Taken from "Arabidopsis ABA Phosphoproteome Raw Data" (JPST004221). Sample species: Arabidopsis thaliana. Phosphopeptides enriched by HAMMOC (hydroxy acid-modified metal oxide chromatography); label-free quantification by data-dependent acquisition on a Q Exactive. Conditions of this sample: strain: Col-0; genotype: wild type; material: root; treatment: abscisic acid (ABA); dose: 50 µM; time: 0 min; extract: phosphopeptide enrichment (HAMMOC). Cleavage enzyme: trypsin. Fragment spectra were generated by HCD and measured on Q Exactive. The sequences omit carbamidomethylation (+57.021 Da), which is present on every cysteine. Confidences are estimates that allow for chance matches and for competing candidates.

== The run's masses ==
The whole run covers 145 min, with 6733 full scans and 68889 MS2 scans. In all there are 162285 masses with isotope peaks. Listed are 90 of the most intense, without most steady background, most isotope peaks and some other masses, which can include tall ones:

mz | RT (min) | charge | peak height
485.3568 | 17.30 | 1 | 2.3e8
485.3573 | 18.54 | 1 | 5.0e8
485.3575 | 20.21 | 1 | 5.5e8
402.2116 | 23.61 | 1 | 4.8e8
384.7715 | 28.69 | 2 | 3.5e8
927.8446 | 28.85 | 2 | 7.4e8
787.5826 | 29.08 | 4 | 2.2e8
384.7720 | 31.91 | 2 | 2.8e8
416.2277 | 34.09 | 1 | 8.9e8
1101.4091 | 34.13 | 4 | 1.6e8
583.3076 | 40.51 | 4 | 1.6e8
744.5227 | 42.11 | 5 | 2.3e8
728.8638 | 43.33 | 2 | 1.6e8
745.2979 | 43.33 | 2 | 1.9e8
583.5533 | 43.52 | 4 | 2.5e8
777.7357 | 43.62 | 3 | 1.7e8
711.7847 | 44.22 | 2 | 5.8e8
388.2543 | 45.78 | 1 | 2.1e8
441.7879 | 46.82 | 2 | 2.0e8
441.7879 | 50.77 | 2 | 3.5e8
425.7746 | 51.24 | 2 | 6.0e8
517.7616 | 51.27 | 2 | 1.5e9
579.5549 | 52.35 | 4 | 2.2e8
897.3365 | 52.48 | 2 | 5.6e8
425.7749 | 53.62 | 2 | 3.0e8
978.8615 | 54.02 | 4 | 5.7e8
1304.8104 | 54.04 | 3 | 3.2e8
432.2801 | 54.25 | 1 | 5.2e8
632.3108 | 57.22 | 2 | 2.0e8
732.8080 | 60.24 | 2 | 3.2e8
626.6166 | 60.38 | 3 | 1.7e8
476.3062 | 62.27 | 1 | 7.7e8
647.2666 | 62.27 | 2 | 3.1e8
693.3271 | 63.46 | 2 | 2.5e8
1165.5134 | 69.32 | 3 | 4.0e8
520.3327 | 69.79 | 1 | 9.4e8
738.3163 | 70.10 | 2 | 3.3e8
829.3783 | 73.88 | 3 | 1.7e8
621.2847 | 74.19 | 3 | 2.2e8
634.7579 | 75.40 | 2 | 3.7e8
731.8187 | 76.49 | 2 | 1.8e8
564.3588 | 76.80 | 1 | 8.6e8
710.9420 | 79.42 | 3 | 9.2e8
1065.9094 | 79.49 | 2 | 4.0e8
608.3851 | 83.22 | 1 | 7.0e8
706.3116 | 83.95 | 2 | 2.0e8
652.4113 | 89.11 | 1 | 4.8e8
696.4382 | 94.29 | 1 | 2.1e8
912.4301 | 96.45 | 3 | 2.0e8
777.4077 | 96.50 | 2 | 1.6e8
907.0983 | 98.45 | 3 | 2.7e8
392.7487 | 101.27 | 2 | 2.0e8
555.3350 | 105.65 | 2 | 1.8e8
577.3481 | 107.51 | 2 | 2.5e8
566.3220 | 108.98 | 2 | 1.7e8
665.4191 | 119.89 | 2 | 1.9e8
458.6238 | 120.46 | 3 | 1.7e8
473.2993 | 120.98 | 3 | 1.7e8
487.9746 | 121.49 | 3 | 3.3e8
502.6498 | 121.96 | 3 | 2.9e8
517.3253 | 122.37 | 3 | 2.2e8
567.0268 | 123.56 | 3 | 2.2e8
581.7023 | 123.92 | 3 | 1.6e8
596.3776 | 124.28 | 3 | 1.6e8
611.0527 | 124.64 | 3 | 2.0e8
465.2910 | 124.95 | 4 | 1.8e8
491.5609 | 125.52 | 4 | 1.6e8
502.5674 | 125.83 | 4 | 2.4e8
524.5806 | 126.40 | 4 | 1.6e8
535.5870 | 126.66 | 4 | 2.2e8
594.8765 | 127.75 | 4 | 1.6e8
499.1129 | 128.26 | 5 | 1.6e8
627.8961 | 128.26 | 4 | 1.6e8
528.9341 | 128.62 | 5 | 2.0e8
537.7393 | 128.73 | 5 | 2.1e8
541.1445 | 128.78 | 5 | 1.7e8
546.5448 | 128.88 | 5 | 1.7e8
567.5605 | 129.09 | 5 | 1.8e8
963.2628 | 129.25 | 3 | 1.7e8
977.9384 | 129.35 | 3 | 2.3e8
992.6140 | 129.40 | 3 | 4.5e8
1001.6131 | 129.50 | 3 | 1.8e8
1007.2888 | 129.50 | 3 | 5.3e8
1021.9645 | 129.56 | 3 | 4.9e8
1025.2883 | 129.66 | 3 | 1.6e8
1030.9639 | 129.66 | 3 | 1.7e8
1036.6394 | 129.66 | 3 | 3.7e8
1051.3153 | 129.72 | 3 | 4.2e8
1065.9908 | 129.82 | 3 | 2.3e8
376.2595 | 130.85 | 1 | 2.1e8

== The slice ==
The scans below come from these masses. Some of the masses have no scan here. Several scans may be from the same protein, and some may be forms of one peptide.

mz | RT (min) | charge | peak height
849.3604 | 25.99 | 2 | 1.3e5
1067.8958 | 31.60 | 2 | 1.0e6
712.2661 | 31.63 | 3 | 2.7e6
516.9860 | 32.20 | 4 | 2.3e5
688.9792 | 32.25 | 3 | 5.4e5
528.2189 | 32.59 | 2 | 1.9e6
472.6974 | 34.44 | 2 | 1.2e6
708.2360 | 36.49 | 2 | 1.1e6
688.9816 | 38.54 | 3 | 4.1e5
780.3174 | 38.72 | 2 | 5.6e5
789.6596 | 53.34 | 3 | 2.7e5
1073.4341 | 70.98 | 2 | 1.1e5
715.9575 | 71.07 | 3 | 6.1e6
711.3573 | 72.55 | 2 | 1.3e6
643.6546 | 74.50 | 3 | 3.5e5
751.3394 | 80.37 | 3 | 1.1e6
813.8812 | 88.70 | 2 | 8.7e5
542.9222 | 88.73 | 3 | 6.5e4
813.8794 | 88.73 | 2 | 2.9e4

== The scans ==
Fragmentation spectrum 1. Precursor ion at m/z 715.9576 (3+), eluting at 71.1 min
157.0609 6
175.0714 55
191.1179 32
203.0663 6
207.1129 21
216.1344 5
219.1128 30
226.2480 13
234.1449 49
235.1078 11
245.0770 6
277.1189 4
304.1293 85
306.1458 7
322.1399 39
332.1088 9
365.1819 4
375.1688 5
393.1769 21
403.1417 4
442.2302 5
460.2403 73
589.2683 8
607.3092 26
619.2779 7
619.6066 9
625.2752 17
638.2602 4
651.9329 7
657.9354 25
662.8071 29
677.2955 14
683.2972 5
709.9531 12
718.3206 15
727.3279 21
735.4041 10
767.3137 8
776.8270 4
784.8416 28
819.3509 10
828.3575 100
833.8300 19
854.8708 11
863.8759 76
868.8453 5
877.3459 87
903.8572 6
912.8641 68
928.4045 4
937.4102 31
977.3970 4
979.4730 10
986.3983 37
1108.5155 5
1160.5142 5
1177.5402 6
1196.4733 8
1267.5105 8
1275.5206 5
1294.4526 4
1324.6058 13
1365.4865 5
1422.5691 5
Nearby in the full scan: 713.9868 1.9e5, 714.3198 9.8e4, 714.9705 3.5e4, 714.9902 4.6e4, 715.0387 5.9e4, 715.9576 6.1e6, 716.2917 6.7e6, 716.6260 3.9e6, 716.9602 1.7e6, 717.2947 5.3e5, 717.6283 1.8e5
Proposed peptides: {"SSFASDEFS(+79.97)EDEKFPESK": "near certain, 99%"}
Protein: Zinc finger (Ran-binding) family protein (SED1, Q9C7M2)
Explained peaks: 234.1449: y2+ +SK; 460.2403: y4+ +PE; 607.3092: y5+ +F; 735.4041: y6+ +K; 979.4730: y8+ +DE; 1108.5155: y9+ +E; 1275.5206: y10+ +S(+79.97); 638.2602: y10++; 833.8300: y13++ +DEF; 877.3459: y14++ +S; 912.8641: y15++ +A; 986.3983: y16++ +F; 657.9354: y16+++; 175.0714: b2+ +SS; 322.1399: b3+ +F; 393.1769: b4+ +A; 216.1344: y2-H2O+; 442.2302: y4-H2O+; 1177.5402: y10-H3PO4+; 589.2683: y10-H3PO4++; 1324.6058: y11-H3PO4+; 662.8071: y11-H3PO4++; 727.3279: y12-H3PO4++; 767.3137: y12-H2O++; 784.8416: y13-H3PO4++; 828.3575: y14-H3PO4++; 863.8759: y15-H3PO4++; 903.8572: y15-H2O++; 937.4102: y16-H3PO4++; 977.3970: y16-H2O++; 157.0609: b2-H2O+; 304.1293: b3-H2O+; 375.1688: b4-H2O+; 365.1819: a4+; 683.2972: prec-H3PO4+++; 709.9531: prec-H2O+++; 191.1179: int(FA-CO); 203.0663: int(SD); 207.1129: int(SF-CO); 219.1128: int(FA); 235.1078: int(SF); 245.0770: int(DE); 277.1189: int(EF); 306.1458: int(SFA); 332.1088: int(SDE)

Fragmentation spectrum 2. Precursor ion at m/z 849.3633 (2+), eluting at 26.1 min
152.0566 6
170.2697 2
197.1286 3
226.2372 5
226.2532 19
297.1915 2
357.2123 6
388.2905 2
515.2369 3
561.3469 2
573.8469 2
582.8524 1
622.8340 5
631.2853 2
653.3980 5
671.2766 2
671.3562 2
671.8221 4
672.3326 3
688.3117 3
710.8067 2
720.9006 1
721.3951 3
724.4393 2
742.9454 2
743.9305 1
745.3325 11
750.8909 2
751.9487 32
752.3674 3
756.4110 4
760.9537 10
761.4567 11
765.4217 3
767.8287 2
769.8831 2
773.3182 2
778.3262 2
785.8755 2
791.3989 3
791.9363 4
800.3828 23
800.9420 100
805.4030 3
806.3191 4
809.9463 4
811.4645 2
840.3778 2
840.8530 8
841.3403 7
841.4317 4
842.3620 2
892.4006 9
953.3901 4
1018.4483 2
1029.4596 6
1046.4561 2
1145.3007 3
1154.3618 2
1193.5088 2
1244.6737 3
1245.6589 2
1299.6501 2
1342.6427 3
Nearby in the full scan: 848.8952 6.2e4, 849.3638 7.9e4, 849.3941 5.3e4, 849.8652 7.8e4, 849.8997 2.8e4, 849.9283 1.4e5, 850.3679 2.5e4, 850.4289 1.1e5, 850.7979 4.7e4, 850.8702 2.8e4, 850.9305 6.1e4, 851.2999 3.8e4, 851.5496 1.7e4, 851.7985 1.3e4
Proposed peptides: {"YNNNYHFGGGGGGNNR": "very likely, 90%"}
Protein: RNA-binding KH domain-containing protein RCF3 (RCF3, Q8W4B1)
Explained peaks: 631.2853: y7+; 688.3117: y8+ +G; 745.3325: y9+ +G; 892.4006: y10+ +F; 1029.4596: y11+ +H; 515.2369: y11++; 710.8067: y14++ +NNY; 767.8287: y15++ +N; 806.3191: b6+; 953.3901: b7+ +F; 778.3262: a6+; 840.8530: prec-NH3++

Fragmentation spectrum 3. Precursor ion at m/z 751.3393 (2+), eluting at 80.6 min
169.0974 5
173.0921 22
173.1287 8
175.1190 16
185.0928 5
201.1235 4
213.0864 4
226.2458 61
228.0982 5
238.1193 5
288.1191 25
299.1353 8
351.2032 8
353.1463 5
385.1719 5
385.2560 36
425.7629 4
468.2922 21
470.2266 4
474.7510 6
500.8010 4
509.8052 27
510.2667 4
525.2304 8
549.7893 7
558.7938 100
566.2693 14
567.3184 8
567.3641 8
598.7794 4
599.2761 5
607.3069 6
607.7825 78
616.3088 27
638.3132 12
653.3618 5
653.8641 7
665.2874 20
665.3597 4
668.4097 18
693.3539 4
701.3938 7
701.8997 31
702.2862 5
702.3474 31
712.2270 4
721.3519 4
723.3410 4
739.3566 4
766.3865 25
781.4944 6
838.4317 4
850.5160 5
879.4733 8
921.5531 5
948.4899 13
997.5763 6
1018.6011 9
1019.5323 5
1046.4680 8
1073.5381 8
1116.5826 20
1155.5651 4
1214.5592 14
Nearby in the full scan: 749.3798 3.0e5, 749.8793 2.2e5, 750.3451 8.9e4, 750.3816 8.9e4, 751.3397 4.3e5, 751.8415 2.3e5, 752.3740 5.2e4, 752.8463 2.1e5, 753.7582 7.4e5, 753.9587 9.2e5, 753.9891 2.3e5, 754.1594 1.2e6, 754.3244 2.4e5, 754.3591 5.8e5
Proposed peptides: {"TADPAS(+79.97)LTVT(+79.97)PIR": "near certain, 99%"}
Protein: hypothetical protein (AT9943_LOCUS9717, A0A7G2EIV8)
Explained peaks: 175.1190: y1+ +R; 385.2560: y3+ +PI; 566.2693: y4+ +T(+79.97); 766.3865: y6+ +TV; 879.4733: y7+ +L; 1046.4680: y8+ +S(+79.97); 1214.5592: y10+ +PA; 607.7825: y10++; 173.0921: b2+ +TA; 288.1191: b3+ +D; 385.1719: b4+ +P; 468.2922: y4-H3PO4+; 567.3641: y5-H3PO4+; 668.4097: y6-H3PO4+; 781.4944: y7-H3PO4+; 948.4899: y8-H3PO4+; 474.7510: y8-H3PO4++; 1019.5323: y9-H3PO4+; 510.2667: y9-H3PO4++; 1116.5826: y10-H3PO4+; 558.7938: y10-H3PO4++; 598.7794: y10-H2O++; 616.3088: y11-H3PO4++; 525.2304: b6-H3PO4+; 638.3132: b7-H3PO4+; 739.3566: b8-H3PO4+; 838.4317: b9-H3PO4+; 702.3474: prec-H3PO4++; 169.0974: int(PA); 173.1287: int(TV-CO); 185.0928: int(DP-CO); 201.1235: int(TV); 213.0864: int(DP); 599.2761: y10-H2O++ isotope

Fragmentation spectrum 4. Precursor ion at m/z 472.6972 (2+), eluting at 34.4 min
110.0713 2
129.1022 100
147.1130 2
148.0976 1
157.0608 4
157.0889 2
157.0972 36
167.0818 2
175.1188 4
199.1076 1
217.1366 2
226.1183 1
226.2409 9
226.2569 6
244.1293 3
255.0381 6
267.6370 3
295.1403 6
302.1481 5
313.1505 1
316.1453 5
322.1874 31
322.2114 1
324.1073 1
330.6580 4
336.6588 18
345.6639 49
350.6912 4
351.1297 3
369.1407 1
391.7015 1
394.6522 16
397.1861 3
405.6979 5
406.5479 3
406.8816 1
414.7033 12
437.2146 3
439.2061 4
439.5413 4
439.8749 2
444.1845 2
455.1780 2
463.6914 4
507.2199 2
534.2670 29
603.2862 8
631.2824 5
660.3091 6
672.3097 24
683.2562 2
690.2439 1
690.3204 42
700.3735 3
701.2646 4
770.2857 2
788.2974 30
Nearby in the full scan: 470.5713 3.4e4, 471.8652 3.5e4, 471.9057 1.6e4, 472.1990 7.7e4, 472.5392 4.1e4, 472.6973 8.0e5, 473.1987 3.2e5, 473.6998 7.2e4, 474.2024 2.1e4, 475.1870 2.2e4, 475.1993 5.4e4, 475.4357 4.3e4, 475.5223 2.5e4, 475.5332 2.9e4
Proposed peptides: {"GVSS(+79.97)PDFR": "near certain, 99%"}
Protein: Downstream target of AGL15-4 (DTA4, Q9MA02)
Explained peaks: 175.1188: y1+ +R; 322.1874: y2+ +F; 437.2146: y3+ +D; 534.2670: y4+ +P; 267.6370: y4++; 701.2646: y5+ +S(+79.97); 788.2974: y6+ +S; 394.6522: y6++; 444.1845: y7++ +V; 157.0972: b2+ +GV; 244.1293: b3+ +S; 603.2862: y5-H3PO4+; 683.2562: y5-H2O+; 302.1481: y5-H3PO4++; 690.3204: y6-H3PO4+; 345.6639: y6-H3PO4++; 226.1183: b3-H2O+; 313.1505: b4-H3PO4+; 129.1022: a2+; 463.6914: prec-H2O++; 255.0381: int(SS(+79.97))

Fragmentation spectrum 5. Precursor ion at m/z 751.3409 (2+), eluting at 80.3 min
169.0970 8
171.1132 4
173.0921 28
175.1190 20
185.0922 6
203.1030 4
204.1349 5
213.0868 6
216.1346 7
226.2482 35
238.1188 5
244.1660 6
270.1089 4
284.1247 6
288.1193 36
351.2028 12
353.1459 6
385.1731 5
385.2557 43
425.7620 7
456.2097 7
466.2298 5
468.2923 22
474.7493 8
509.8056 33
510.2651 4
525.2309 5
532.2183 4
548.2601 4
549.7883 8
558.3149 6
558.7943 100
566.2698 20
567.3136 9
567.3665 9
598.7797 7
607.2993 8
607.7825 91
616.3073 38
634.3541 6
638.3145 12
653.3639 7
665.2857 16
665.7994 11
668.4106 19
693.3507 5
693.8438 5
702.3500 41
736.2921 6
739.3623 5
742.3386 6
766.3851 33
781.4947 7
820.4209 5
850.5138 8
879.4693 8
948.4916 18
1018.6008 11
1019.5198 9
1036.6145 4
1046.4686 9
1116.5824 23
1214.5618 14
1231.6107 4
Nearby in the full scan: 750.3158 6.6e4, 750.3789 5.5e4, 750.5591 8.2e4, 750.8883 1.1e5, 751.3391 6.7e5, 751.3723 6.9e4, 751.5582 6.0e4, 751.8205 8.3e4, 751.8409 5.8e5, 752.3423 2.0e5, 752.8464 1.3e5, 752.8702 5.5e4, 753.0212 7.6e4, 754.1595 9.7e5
Same precursor as scan 3 and at about the same time. The peaks in common include scan 3's y1+, y3+, y4+, y6+, y7+, y8+, y10+ and y10++.
Proposed peptides: {"TADPAS(+79.97)LTVT(+79.97)PIR": "near certain, 99%"}
Protein: hypothetical protein (AT9943_LOCUS9717, A0A7G2EIV8)
Explained peaks: 175.1190: y1+ +R; 385.2557: y3+ +PI; 566.2698: y4+ +T(+79.97); 766.3851: y6+ +TV; 879.4693: y7+ +L; 1046.4686: y8+ +S(+79.97); 1214.5618: y10+ +PA; 607.7825: y10++; 173.0921: b2+ +TA; 288.1193: b3+ +D; 385.1731: b4+ +P; 456.2097: b5+ +A; 736.2921: b7+ +S(+79.97)L; 468.2923: y4-H3PO4+; 548.2601: y4-H2O+; 567.3665: y5-H3PO4+; 668.4106: y6-H3PO4+; 781.4947: y7-H3PO4+; 948.4916: y8-H3PO4+; 474.7493: y8-H3PO4++; 1019.5198: y9-H3PO4+; 510.2651: y9-H3PO4++; 1116.5824: y10-H3PO4+; 558.7943: y10-H3PO4++; 598.7797: y10-H2O++; 1231.6107: y11-H3PO4+; 616.3073: y11-H3PO4++; 270.1089: b3-H2O+; 525.2309: b6-H3PO4+; 638.3145: b7-H3PO4+; 739.3623: b8-H3PO4+; 702.3500: prec-H3PO4++; 742.3386: prec-H2O++; 169.0970: int(PA); 185.0922: int(DP-CO); 213.0868: int(DP); 284.1247: int(ADP)

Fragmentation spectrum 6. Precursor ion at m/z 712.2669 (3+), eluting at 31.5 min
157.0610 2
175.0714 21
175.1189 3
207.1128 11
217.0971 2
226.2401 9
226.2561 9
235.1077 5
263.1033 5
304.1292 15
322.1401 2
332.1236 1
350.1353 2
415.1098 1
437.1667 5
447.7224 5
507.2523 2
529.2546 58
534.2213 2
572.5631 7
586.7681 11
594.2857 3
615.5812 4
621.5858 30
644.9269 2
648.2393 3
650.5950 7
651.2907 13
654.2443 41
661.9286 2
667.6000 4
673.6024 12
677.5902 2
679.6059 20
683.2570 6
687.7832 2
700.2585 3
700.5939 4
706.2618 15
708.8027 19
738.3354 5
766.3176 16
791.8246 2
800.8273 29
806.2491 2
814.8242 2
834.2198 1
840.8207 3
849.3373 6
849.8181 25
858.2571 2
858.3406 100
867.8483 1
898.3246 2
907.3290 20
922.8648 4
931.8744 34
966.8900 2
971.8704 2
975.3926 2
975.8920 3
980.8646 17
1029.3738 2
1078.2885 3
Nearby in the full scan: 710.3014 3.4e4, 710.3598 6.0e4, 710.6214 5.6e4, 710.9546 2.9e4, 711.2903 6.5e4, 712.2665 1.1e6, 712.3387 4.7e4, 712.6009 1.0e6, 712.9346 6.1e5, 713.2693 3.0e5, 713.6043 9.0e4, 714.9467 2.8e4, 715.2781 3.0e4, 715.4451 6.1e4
Proposed peptides: {"SSFDS(+79.97)DDEDYRGSSSSASR": "near certain, 99%"}
Protein: Zinc finger (Ran-binding) family protein (SED1, Q9C7M2)
Explained peaks: 175.1189: y1+ +R; 507.2523: y5+; 594.2857: y6+ +S; 738.3354: y8+ +GS; 447.7224: y9++ +R; 529.2546: y10++ +Y; 586.7681: y11++ +D; 651.2907: y12++ +E; 708.8027: y13++ +D; 766.3176: y14++ +D; 849.8181: y15++ +S(+79.97); 907.3290: y16++ +D; 980.8646: y17++ +F; 654.2443: y17+++; 683.2570: y18+++ +S; 175.0714: b2+ +SS; 322.1401: b3+ +F; 437.1667: b4+ +D; 834.2198: b7+ +S(+79.97)DD; 1078.2885: b9+ +ED; 800.8273: y15-H3PO4++; 858.3406: y16-H3PO4++; 898.3246: y16-H2O++; 931.8744: y17-H3PO4++; 975.3926: y18-H3PO4++; 157.0610: b2-H2O+; 304.1292: b3-H2O+; 679.6059: prec-H3PO4+++; 706.2618: prec-H2O+++; 207.1128: int(SF-CO); 217.0971: int(SF-H2O); 235.1077: int(SF); 263.1033: int(FD); 332.1236: int(SFD-H2O); 350.1353: int(SFD); 975.8920: y18-H3PO4++ isotope

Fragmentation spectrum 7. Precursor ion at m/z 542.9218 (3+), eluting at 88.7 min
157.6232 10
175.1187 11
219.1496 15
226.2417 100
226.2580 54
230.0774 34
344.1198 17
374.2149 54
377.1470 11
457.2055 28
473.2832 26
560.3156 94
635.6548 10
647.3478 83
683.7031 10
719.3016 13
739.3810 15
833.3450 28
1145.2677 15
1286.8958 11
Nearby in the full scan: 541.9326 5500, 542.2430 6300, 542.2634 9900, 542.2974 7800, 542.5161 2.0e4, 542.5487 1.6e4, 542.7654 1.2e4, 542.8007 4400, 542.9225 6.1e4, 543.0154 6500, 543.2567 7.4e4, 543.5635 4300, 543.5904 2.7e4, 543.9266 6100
Proposed peptides: {"NDNLFDNFSSVAQR": "near certain, 99%"}
Protein: Stearoyl-[acyl-carrier-protein] 9-desaturase 7, chloroplastic (FAB2, O22832)
Explained peaks: 175.1187: y1+ +R; 374.2149: y3+ +AQ; 473.2832: y4+ +V; 560.3156: y5+ +S; 647.3478: y6+ +S; 230.0774: b2+ +ND; 344.1198: b3+ +N; 457.2055: b4+ +L; 719.3016: b6+ +FD; 833.3450: b7+ +N; 377.1470: int(FDN)

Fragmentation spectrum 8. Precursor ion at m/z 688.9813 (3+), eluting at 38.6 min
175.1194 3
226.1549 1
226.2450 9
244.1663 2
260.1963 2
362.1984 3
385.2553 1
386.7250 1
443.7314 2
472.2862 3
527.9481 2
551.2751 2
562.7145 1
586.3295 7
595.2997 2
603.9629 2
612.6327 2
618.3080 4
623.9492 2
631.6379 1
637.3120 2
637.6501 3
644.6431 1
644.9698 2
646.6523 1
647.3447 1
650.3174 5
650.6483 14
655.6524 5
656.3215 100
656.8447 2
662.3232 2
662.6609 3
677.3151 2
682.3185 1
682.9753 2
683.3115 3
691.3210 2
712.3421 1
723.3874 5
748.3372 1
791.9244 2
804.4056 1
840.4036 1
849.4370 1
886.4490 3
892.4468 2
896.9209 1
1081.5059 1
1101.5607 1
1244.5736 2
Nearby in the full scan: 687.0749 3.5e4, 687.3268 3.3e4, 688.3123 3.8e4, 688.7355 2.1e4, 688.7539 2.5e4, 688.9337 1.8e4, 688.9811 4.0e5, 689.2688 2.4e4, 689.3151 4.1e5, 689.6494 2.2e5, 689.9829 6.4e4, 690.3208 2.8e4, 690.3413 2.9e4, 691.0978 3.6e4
Proposed peptides: {"GGS(+79.97)SDNRPISQYHNSPLR": "likely, 80%", "GGSS(+79.97)DNRPISQYHNSPLR": "long shot, 10%"}
The peaks do not settle the modification site.
Protein: Probable receptor-like protein kinase At2g23200 (At2g23200, O22187)
Explained peaks, taking the likeliest candidate: 175.1194: y1+ +R; 385.2553: y3+ +PL; 472.2862: y4+ +S; 586.3295: y5+ +N; 723.3874: y6+ +H; 362.1984: y6++; 886.4490: y7+ +Y; 443.7314: y7++; 1101.5607: y9+ +SQ; 551.2751: y9++; 892.4468: y15++; 595.2997: y15+++; 647.3447: y11-H2O++; 840.4036: y14-NH3++; 1081.5059: b11-H3PO4+; 1244.5736: b12-H3PO4+; 691.3210: b13-H3PO4++; 748.3372: b14-H3PO4++; 896.9209: b17-H3PO4++; 656.3215: prec-H3PO4+++; 682.9753: prec-H2O+++; 683.3115: prec-NH3+++

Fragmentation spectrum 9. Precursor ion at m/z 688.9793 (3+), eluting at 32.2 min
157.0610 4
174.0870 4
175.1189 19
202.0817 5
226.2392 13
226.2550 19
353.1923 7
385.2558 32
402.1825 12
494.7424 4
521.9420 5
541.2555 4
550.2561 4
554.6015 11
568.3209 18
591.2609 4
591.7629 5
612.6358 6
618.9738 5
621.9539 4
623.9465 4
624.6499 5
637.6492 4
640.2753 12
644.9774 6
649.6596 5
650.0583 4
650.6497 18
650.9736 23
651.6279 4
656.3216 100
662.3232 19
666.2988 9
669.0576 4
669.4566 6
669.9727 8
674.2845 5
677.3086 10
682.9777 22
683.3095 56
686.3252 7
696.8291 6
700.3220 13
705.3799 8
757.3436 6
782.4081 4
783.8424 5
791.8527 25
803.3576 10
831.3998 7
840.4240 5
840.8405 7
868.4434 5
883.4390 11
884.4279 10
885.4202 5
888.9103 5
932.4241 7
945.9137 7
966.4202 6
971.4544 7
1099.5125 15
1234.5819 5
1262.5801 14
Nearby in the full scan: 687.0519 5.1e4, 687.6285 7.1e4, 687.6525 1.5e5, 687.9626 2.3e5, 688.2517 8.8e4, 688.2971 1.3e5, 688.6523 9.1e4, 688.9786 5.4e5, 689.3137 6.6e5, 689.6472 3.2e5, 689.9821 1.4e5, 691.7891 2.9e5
Proposed peptides: {"GGSSDNRPISQYHNS(+79.97)PLR": "near certain, 99%"}
Protein: Probable receptor-like protein kinase At2g23200 (At2g23200, O22187)
Explained peaks: 175.1189: y1+ +R; 385.2558: y3+ +PL; 666.2988: y5+ +NS(+79.97); 803.3576: y6+ +H; 402.1825: y6++; 966.4202: y7+ +Y; 591.2609: y9++ +SQ; 831.3998: y13++; 888.9103: y14++ +D; 932.4241: y15++ +S; 621.9539: y15+++; 669.9727: y17+++ +GS; 202.0817: b3+ +GGS; 674.2845: b7+; 884.4279: b9+ +PI; 971.4544: b10+ +S; 1099.5125: b11+ +Q; 550.2561: b11++; 1262.5801: b12+ +Y; 700.3220: b13++ +H; 757.3436: b14++ +N; 840.8405: b15++ +S(+79.97); 945.9137: b17++ +PL; 568.3209: y5-H3PO4+; 705.3799: y6-H3PO4+; 353.1923: y6-H3PO4++; 868.4434: y7-H3PO4+; 782.4081: y13-H3PO4++; 883.4390: y15-H3PO4++; 541.2555: b11-H2O++; 791.8527: b15-H3PO4++; 174.0870: a3+; 1234.5819: a12+; 656.3216: prec-H3PO4+++; 682.9777: prec-H2O+++; 683.3095: prec-NH3+++; 591.7629: y9++ isotope

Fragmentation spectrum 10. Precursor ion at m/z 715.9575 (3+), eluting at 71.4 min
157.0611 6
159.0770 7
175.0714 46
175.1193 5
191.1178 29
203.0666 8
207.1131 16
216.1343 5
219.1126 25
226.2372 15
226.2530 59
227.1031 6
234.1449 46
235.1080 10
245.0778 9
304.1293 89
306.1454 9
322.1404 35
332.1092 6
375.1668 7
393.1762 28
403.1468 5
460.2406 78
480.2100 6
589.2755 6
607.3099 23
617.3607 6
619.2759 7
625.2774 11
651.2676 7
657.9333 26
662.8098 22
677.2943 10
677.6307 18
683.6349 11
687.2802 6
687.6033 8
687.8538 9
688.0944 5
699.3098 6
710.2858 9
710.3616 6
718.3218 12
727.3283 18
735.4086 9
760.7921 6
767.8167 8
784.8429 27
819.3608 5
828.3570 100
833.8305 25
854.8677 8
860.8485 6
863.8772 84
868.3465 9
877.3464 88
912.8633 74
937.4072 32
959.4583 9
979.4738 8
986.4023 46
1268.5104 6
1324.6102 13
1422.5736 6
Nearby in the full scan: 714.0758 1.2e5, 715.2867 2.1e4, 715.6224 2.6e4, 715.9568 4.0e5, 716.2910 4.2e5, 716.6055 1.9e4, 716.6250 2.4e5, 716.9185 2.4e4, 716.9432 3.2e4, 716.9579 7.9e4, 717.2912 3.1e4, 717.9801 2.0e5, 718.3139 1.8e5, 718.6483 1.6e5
Same precursor as scan 1 and at about the same time. Recurring here: that scan's y5+, y6+, y8+, y13++, y14++, y15++, y16++ and y16+++.
Proposed peptides: {"SSFASDEFS(+79.97)EDEKFPESK": "near certain, 99%"}
Protein: Zinc finger (Ran-binding) family protein (SED1, Q9C7M2)
Explained peaks: 234.1449: y2+ +SK; 460.2406: y4+ +PE; 607.3099: y5+ +F; 735.4086: y6+ +K; 979.4738: y8+ +DE; 1422.5736: y11+ +FS(+79.97)E; 833.8305: y13++ +DE; 877.3464: y14++ +S; 912.8633: y15++ +A; 986.4023: y16++ +F; 657.9333: y16+++; 175.0714: b2+ +SS; 322.1404: b3+ +F; 393.1762: b4+ +A; 480.2100: b5+ +S; 216.1343: y2-H2O+; 589.2755: y10-H3PO4++; 1324.6102: y11-H3PO4+; 662.8098: y11-H3PO4++; 727.3283: y12-H3PO4++; 784.8429: y13-H3PO4++; 828.3570: y14-H3PO4++; 868.3465: y14-H2O++; 863.8772: y15-H3PO4++; 937.4072: y16-H3PO4++; 157.0611: b2-H2O+; 304.1293: b3-H2O+; 375.1668: b4-H2O+; 710.2858: prec-NH3+++; 159.0770: int(AS); 191.1178: int(FA-CO); 203.0666: int(SD); 207.1131: int(SF-CO); 219.1126: int(FA); 227.1031: int(PE); 235.1080: int(SF); 245.0778: int(DE); 306.1454: int(SFA); 332.1092: int(SDE); 403.1468: int(ASDE)

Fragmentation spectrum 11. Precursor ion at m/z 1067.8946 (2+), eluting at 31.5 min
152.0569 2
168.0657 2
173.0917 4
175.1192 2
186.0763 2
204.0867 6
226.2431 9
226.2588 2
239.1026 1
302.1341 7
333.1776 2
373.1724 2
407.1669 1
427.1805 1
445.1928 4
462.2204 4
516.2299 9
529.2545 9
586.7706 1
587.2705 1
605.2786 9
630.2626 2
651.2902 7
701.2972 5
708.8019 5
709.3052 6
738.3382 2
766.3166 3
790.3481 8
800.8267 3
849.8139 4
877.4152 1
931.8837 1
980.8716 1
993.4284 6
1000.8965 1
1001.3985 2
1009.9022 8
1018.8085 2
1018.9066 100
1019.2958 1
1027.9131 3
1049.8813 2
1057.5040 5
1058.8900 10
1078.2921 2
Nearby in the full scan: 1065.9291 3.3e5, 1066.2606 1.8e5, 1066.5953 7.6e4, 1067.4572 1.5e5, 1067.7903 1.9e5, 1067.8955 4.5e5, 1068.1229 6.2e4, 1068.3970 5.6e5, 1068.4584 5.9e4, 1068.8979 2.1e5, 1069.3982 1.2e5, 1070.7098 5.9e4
Same neutral mass as scan 6, at another charge and at about the same time. Recurring here: that scan's y8+, y10++, y11++, y12++, y13++, y14++, y15++ and y17++.
Proposed peptides: {"SSFDS(+79.97)DDEDYRGSSSSASR": "near certain, 99%"}
Protein: Zinc finger (Ran-binding) family protein (SED1, Q9C7M2)
Explained peaks: 175.1192: y1+ +R; 738.3382: y8+; 1057.5040: y10+ +YR; 529.2545: y10++; 586.7706: y11++ +D; 651.2902: y12++ +E; 708.8019: y13++ +D; 766.3166: y14++ +D; 849.8139: y15++ +S(+79.97); 980.8716: y17++ +FD; 1078.2921: b9+; 877.4152: y9-NH3+; 800.8267: y15-H3PO4++; 931.8837: y17-H3PO4++; 1018.9066: prec-H3PO4++; 1058.8900: prec-H2O++; 587.2705: y11++ isotope; 709.3052: y13++ isotope

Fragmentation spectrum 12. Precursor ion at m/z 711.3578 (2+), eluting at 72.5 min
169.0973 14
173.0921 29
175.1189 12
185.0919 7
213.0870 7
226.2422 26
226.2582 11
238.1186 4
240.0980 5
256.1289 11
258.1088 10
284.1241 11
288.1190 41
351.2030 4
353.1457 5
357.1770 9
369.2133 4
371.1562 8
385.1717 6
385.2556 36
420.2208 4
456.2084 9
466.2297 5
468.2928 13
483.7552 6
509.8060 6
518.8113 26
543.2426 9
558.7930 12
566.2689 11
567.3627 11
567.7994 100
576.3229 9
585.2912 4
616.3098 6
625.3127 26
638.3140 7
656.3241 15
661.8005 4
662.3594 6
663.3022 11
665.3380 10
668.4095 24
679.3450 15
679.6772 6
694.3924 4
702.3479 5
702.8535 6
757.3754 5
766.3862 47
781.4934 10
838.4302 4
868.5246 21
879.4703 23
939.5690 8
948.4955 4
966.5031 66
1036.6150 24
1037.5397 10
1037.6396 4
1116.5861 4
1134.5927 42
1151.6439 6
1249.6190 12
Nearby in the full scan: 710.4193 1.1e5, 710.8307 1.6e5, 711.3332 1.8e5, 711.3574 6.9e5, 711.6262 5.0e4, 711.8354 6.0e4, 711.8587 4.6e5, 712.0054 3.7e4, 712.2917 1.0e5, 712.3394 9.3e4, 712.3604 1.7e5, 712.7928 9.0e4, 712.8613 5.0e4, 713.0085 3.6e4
Compared with scan 3, this peptide measures about 79.96 Da lighter. Shared peaks include scan 3's b2+, b3+, b4+, y1+, y3+, y4+, y6+ and y7+. Moved by the same mass, divided by the ion's charge: that scan's y8+ to 966.5031, y10+ to 1134.5927, y10++ to 567.7994.
Proposed peptides: {"TADPASLTVT(+79.97)PIR": "near certain, 99%"}
Protein: hypothetical protein (AT9943_LOCUS9717, A0A7G2EIV8)
Explained peaks: 175.1189: y1+ +R; 385.2556: y3+ +PI; 566.2689: y4+ +T(+79.97); 665.3380: y5+ +V; 766.3862: y6+ +T; 879.4703: y7+ +L; 966.5031: y8+ +S; 483.7552: y8++; 1037.5397: y9+ +A; 1134.5927: y10+ +P; 567.7994: y10++; 1249.6190: y11+ +D; 625.3127: y11++; 173.0921: b2+ +TA; 288.1190: b3+ +D; 385.1717: b4+ +P; 456.2084: b5+ +A; 543.2426: b6+ +S; 656.3241: b7+ +L; 757.3754: b8+ +T; 468.2928: y4-H3PO4+; 567.3627: y5-H3PO4+; 668.4095: y6-H3PO4+; 781.4934: y7-H3PO4+; 868.5246: y8-H3PO4+; 948.4955: y8-H2O+; 939.5690: y9-H3PO4+; 1036.6150: y10-H3PO4+; 1116.5861: y10-H2O+; 518.8113: y10-H3PO4++; 558.7930: y10-H2O++; 1151.6439: y11-H3PO4+; 576.3229: y11-H3PO4++; 616.3098: y11-H2O++; 638.3140: b7-H2O+; 838.4302: b9-H2O+; 357.1770: a4+; 702.3479: prec-H2O++; 169.0973: int(PA); 185.0919: int(DP-CO); 213.0870: int(DP); 238.1186: int(PAS-H2O); 256.1289: int(PAS); 284.1241: int(ADP); 369.2133: int(PASL); 371.1562: int(DPAS); 702.8535: prec-H2O++ isotope

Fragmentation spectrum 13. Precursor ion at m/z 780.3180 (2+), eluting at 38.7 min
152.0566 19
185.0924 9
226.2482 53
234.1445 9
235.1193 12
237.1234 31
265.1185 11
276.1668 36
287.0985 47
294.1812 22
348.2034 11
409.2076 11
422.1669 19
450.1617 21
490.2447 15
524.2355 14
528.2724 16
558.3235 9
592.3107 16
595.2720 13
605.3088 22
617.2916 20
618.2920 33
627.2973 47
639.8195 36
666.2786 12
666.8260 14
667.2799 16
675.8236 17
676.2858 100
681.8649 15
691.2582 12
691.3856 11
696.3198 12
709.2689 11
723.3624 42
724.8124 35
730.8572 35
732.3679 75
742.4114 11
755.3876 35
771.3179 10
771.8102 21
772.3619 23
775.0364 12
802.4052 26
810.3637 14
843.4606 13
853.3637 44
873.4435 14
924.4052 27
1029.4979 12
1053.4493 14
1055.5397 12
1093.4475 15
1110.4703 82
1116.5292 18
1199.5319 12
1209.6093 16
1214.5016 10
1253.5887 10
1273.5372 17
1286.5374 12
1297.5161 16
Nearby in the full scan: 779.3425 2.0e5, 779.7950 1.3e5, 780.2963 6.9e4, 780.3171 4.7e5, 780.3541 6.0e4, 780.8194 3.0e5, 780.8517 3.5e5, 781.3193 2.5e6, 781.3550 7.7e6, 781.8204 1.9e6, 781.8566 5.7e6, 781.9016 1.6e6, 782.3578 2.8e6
Proposed peptides: {"N(+0.98)GNYGENNTADDFK": "very likely, 90%", "NGN(+0.98)YGENNTADDFK": "long shot, 10%"}
The peaks do not settle the modification site.
Protein: hypothetical protein (AT9943_LOCUS9717, A0A7G2EIV8)
Explained peaks, taking the likeliest candidate: 294.1812: y2+ +FK; 409.2076: y3+ +D; 524.2355: y4+ +D; 595.2720: y5+ +A; 696.3198: y6+ +T; 810.3637: y7+ +N; 924.4052: y8+ +N; 1053.4493: y9+ +E; 1110.4703: y10+ +G; 1273.5372: y11+ +Y; 287.0985: b3+ +N(+0.98)GN; 450.1617: b4+ +Y; 1093.4475: y10-NH3+; 422.1669: a4+; 771.3179: prec-H2O++

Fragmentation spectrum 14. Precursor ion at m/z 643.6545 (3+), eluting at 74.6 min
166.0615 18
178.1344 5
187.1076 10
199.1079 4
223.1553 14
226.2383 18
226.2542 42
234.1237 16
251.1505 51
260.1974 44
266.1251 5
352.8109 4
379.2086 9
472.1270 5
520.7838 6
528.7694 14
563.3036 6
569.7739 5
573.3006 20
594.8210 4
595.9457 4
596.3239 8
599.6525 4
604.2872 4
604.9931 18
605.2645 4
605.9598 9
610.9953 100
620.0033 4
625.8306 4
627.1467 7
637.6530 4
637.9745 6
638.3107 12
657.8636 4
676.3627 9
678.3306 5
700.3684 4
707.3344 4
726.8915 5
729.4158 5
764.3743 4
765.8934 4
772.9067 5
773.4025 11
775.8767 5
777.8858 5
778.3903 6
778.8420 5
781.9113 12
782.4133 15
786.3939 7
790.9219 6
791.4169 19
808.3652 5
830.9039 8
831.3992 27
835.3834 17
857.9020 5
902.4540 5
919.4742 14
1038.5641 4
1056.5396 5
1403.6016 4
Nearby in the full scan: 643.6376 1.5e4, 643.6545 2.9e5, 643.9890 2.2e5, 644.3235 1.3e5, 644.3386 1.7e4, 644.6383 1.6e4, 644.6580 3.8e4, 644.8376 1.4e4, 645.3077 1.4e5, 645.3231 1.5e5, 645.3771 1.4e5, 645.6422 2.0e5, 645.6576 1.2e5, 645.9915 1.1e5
Proposed peptides: {"LHQTS(+79.97)LIHQLDTSDIK": "very likely, 90%", "LHQT(+79.97)SLIHQLDTSDIK": "long shot, 5%"}
The peaks do not settle the modification site.
Protein: hypothetical protein (AT9943_LOCUS14925, A0A7G2EVA9)
Explained peaks, taking the likeliest candidate: 260.1974: y2+ +IK; 563.3036: y5+ +TSD; 678.3306: y6+ +D; 791.4169: y7+ +L; 919.4742: y8+ +Q; 1056.5396: y9+ +H; 528.7694: y9++; 775.8767: y13++; 605.9598: y15+++ +HQ; 251.1505: b2+ +LH; 379.2086: b3+ +Q; 569.7739: b9++; 835.3834: b14++; 773.4025: y7-H2O+; 902.4540: y8-NH3+; 676.3627: y12-H3PO4++; 726.8915: y13-H3PO4++; 790.9219: y14-H3PO4++; 830.9039: y14-H2O++; 831.3992: y14-NH3++; 520.7838: b9-H3PO4++; 786.3939: b14-H3PO4++; 223.1553: a2+; 610.9953: prec-H3PO4+++; 637.6530: prec-H2O+++; 637.9745: prec-NH3+++; 266.1251: int(HQ); 638.3107: prec-NH3+++ isotope

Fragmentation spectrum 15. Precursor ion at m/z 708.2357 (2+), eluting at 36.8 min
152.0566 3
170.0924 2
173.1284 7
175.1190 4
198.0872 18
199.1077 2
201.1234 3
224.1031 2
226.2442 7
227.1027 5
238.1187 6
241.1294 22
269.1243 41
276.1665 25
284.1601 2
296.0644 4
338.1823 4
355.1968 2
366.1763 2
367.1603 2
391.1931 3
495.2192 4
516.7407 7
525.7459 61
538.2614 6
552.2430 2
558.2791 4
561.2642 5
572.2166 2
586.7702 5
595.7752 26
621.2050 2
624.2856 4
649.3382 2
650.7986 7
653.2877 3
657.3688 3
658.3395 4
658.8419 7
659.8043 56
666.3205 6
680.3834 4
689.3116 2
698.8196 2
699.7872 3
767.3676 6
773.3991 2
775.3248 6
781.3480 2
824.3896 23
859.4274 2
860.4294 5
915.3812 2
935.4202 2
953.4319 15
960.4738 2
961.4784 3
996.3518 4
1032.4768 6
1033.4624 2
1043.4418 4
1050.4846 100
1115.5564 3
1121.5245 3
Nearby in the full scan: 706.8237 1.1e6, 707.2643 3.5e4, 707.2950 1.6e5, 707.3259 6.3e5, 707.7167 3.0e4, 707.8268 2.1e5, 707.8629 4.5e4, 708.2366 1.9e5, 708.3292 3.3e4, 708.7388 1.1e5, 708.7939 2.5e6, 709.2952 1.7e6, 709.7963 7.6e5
Compared with scan 11, the neutral mass is about 719.32 Da lighter. The peaks in common include scan 11's y1+. Shifted by that mass, divided by the ion's charge: that scan's y10+ to 338.1823 (y2+ here), y17++ to 621.2050 (y9++ here).
Proposed peptides: {"SSFDS(+79.97)DDEDYR": "very likely, 85%"}
Protein: Zinc finger (Ran-binding) family protein (SED1, Q9C7M2)
Explained peaks: 175.1190: y1+ +R; 338.1823: y2+ +Y; 621.2050: y9++; 996.3518: y8-H3PO4+; 572.2166: y9-H3PO4++

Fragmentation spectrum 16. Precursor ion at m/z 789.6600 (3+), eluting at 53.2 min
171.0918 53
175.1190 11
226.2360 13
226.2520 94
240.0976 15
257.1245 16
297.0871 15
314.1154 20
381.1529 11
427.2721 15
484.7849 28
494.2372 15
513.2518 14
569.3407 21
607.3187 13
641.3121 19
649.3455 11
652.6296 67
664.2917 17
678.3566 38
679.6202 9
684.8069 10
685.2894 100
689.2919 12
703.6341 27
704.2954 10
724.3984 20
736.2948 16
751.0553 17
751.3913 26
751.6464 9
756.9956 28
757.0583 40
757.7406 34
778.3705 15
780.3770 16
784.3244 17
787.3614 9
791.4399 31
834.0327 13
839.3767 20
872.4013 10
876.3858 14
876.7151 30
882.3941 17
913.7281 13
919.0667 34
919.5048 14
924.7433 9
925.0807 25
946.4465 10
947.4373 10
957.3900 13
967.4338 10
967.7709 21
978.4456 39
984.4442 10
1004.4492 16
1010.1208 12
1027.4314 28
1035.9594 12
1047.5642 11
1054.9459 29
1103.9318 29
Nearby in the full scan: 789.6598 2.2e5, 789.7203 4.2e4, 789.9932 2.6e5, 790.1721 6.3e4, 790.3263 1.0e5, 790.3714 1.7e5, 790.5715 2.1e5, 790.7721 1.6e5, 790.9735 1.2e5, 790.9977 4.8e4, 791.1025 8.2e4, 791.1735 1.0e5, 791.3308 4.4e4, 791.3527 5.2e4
Proposed peptides: not identified

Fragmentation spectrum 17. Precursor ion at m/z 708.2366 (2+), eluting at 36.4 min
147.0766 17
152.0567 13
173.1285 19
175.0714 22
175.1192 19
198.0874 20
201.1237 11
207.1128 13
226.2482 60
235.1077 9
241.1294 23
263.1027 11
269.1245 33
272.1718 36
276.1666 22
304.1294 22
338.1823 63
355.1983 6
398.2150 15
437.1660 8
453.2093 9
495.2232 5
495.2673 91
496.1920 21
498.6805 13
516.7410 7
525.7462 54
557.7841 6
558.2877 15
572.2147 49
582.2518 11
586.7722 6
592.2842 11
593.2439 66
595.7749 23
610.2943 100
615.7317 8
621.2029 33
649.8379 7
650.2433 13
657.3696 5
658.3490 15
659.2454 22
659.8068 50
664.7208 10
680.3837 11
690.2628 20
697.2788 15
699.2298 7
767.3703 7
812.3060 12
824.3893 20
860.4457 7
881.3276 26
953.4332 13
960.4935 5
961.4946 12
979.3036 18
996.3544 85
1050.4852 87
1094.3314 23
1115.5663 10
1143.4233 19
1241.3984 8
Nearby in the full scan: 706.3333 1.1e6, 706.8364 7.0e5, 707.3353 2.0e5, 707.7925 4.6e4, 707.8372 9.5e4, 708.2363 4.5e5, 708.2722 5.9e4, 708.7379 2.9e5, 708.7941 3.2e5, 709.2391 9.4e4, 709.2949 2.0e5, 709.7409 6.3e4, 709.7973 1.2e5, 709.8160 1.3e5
Same precursor as scan 15 and at about the same time. Recurring here: scan 15's y1+, y2+ and y9++.
Proposed peptides: {"SSFDS(+79.97)DDEDYR": "near certain, 99%"}
Protein: Zinc finger (Ran-binding) family protein (SED1, Q9C7M2)
Explained peaks: 175.1192: y1+ +R; 338.1823: y2+ +Y; 453.2093: y3+ +D; 582.2518: y4+ +E; 697.2788: y5+ +D; 812.3060: y6+ +D; 979.3036: y7+ +S(+79.97); 1094.3314: y8+ +D; 1241.3984: y9+ +F; 621.2029: y9++; 664.7208: y10++ +S; 175.0714: b2+ +SS; 437.1660: b4+ +FD; 881.3276: y7-H3PO4+; 996.3544: y8-H3PO4+; 498.6805: y8-H3PO4++; 1143.4233: y9-H3PO4+; 572.2147: y9-H3PO4++; 615.7317: y10-H3PO4++; 304.1294: b3-H2O+; 147.0766: a2+; 659.2454: prec-H3PO4++; 699.2298: prec-H2O++

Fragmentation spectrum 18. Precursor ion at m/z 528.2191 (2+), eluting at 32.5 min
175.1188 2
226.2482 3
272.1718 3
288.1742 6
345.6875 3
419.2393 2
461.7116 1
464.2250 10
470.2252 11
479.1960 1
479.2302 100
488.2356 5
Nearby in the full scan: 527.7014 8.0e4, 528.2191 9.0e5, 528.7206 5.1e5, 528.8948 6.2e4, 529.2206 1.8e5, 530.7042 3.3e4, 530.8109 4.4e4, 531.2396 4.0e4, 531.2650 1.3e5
Proposed peptides: {"(-17.03)-QSS(+79.97)DRFPR": "toss-up, 55%", "(-17.03)-QS(+79.97)SDRFPR": "long shot, 35%"}
The peaks do not settle the modification site.
Protein: RNA-binding KH domain-containing protein RCF3 (RCF3, Q8W4B1)
Explained peaks, taking the likeliest candidate: 175.1188: y1+ +R; 272.1718: y2+ +P; 419.2393: y3+ +F; 288.1742: y4++ +R; 345.6875: y5++ +D; 479.2302: prec-H3PO4++

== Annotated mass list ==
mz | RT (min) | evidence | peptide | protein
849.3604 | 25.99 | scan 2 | YNNNYHFGGGGGGNNR | RCF3
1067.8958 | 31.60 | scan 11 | SSFDS(+79.97)DDEDYRGSSSSASR | SED1
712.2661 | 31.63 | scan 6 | SSFDS(+79.97)DDEDYRGSSSSASR | SED1
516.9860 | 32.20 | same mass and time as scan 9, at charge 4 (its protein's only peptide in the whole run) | GGSSDNRPISQYHNS(+79.97)PLR | At2g23200 (rests on one peptide)
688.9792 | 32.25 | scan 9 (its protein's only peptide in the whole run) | GGSSDNRPISQYHNS(+79.97)PLR | At2g23200 (rests on one peptide)
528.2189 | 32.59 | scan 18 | (-17.03)-QSS(+79.97)DRFPR (site uncertain) | RCF3
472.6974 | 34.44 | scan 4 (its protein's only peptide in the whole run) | GVSS(+79.97)PDFR | DTA4 (rests on one peptide)
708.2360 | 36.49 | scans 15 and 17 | SSFDS(+79.97)DDEDYR | SED1
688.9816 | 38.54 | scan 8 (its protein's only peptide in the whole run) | GGS(+79.97)SDNRPISQYHNSPLR (site uncertain) | At2g23200 (rests on one peptide)
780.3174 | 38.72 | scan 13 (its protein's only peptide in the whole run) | N(+0.98)GNYGENNTADDFK (site uncertain) | hypothetical protein (A0A7G2EIV8) (rests on one peptide)
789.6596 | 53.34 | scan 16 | unassigned | -
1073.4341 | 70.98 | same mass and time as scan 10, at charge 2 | SSFASDEFS(+79.97)EDEKFPESK | SED1
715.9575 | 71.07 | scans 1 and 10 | SSFASDEFS(+79.97)EDEKFPESK | SED1
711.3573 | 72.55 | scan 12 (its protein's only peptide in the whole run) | TADPASLTVT(+79.97)PIR | hypothetical protein (A0A7G2EIV8) (rests on one peptide)
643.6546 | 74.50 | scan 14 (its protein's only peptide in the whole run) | LHQTS(+79.97)LIHQLDTSDIK (site uncertain) | hypothetical protein (A0A7G2EVA9) (rests on one peptide)
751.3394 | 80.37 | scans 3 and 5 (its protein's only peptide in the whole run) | TADPAS(+79.97)LTVT(+79.97)PIR | hypothetical protein (A0A7G2EIV8) (rests on one peptide)
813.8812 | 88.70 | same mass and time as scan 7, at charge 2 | NDNLFDNFSSVAQR | FAB2
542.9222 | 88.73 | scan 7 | NDNLFDNFSSVAQR | FAB2
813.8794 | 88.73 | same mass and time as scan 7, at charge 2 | NDNLFDNFSSVAQR | FAB2

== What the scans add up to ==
- Scans 1, 6, 10, 11, 15 and 17: 3 peptides of Zinc finger (Ran-binding) family protein (SED1, Q9C7M2). These scans cover residues 558-575 and 753-771 of its 849 residues.
- Scans 2 and 18: 2 peptides of RNA-binding KH domain-containing protein RCF3 (RCF3, Q8W4B1). These scans cover residues 28-43 and 285-292 of its 652 residues.
- Scans 3, 5, 12 and 13: 2 peptides of hypothetical protein (AT9943_LOCUS9717, A0A7G2EIV8). These scans cover residues 187-200 and 756-768 of its 813 residues.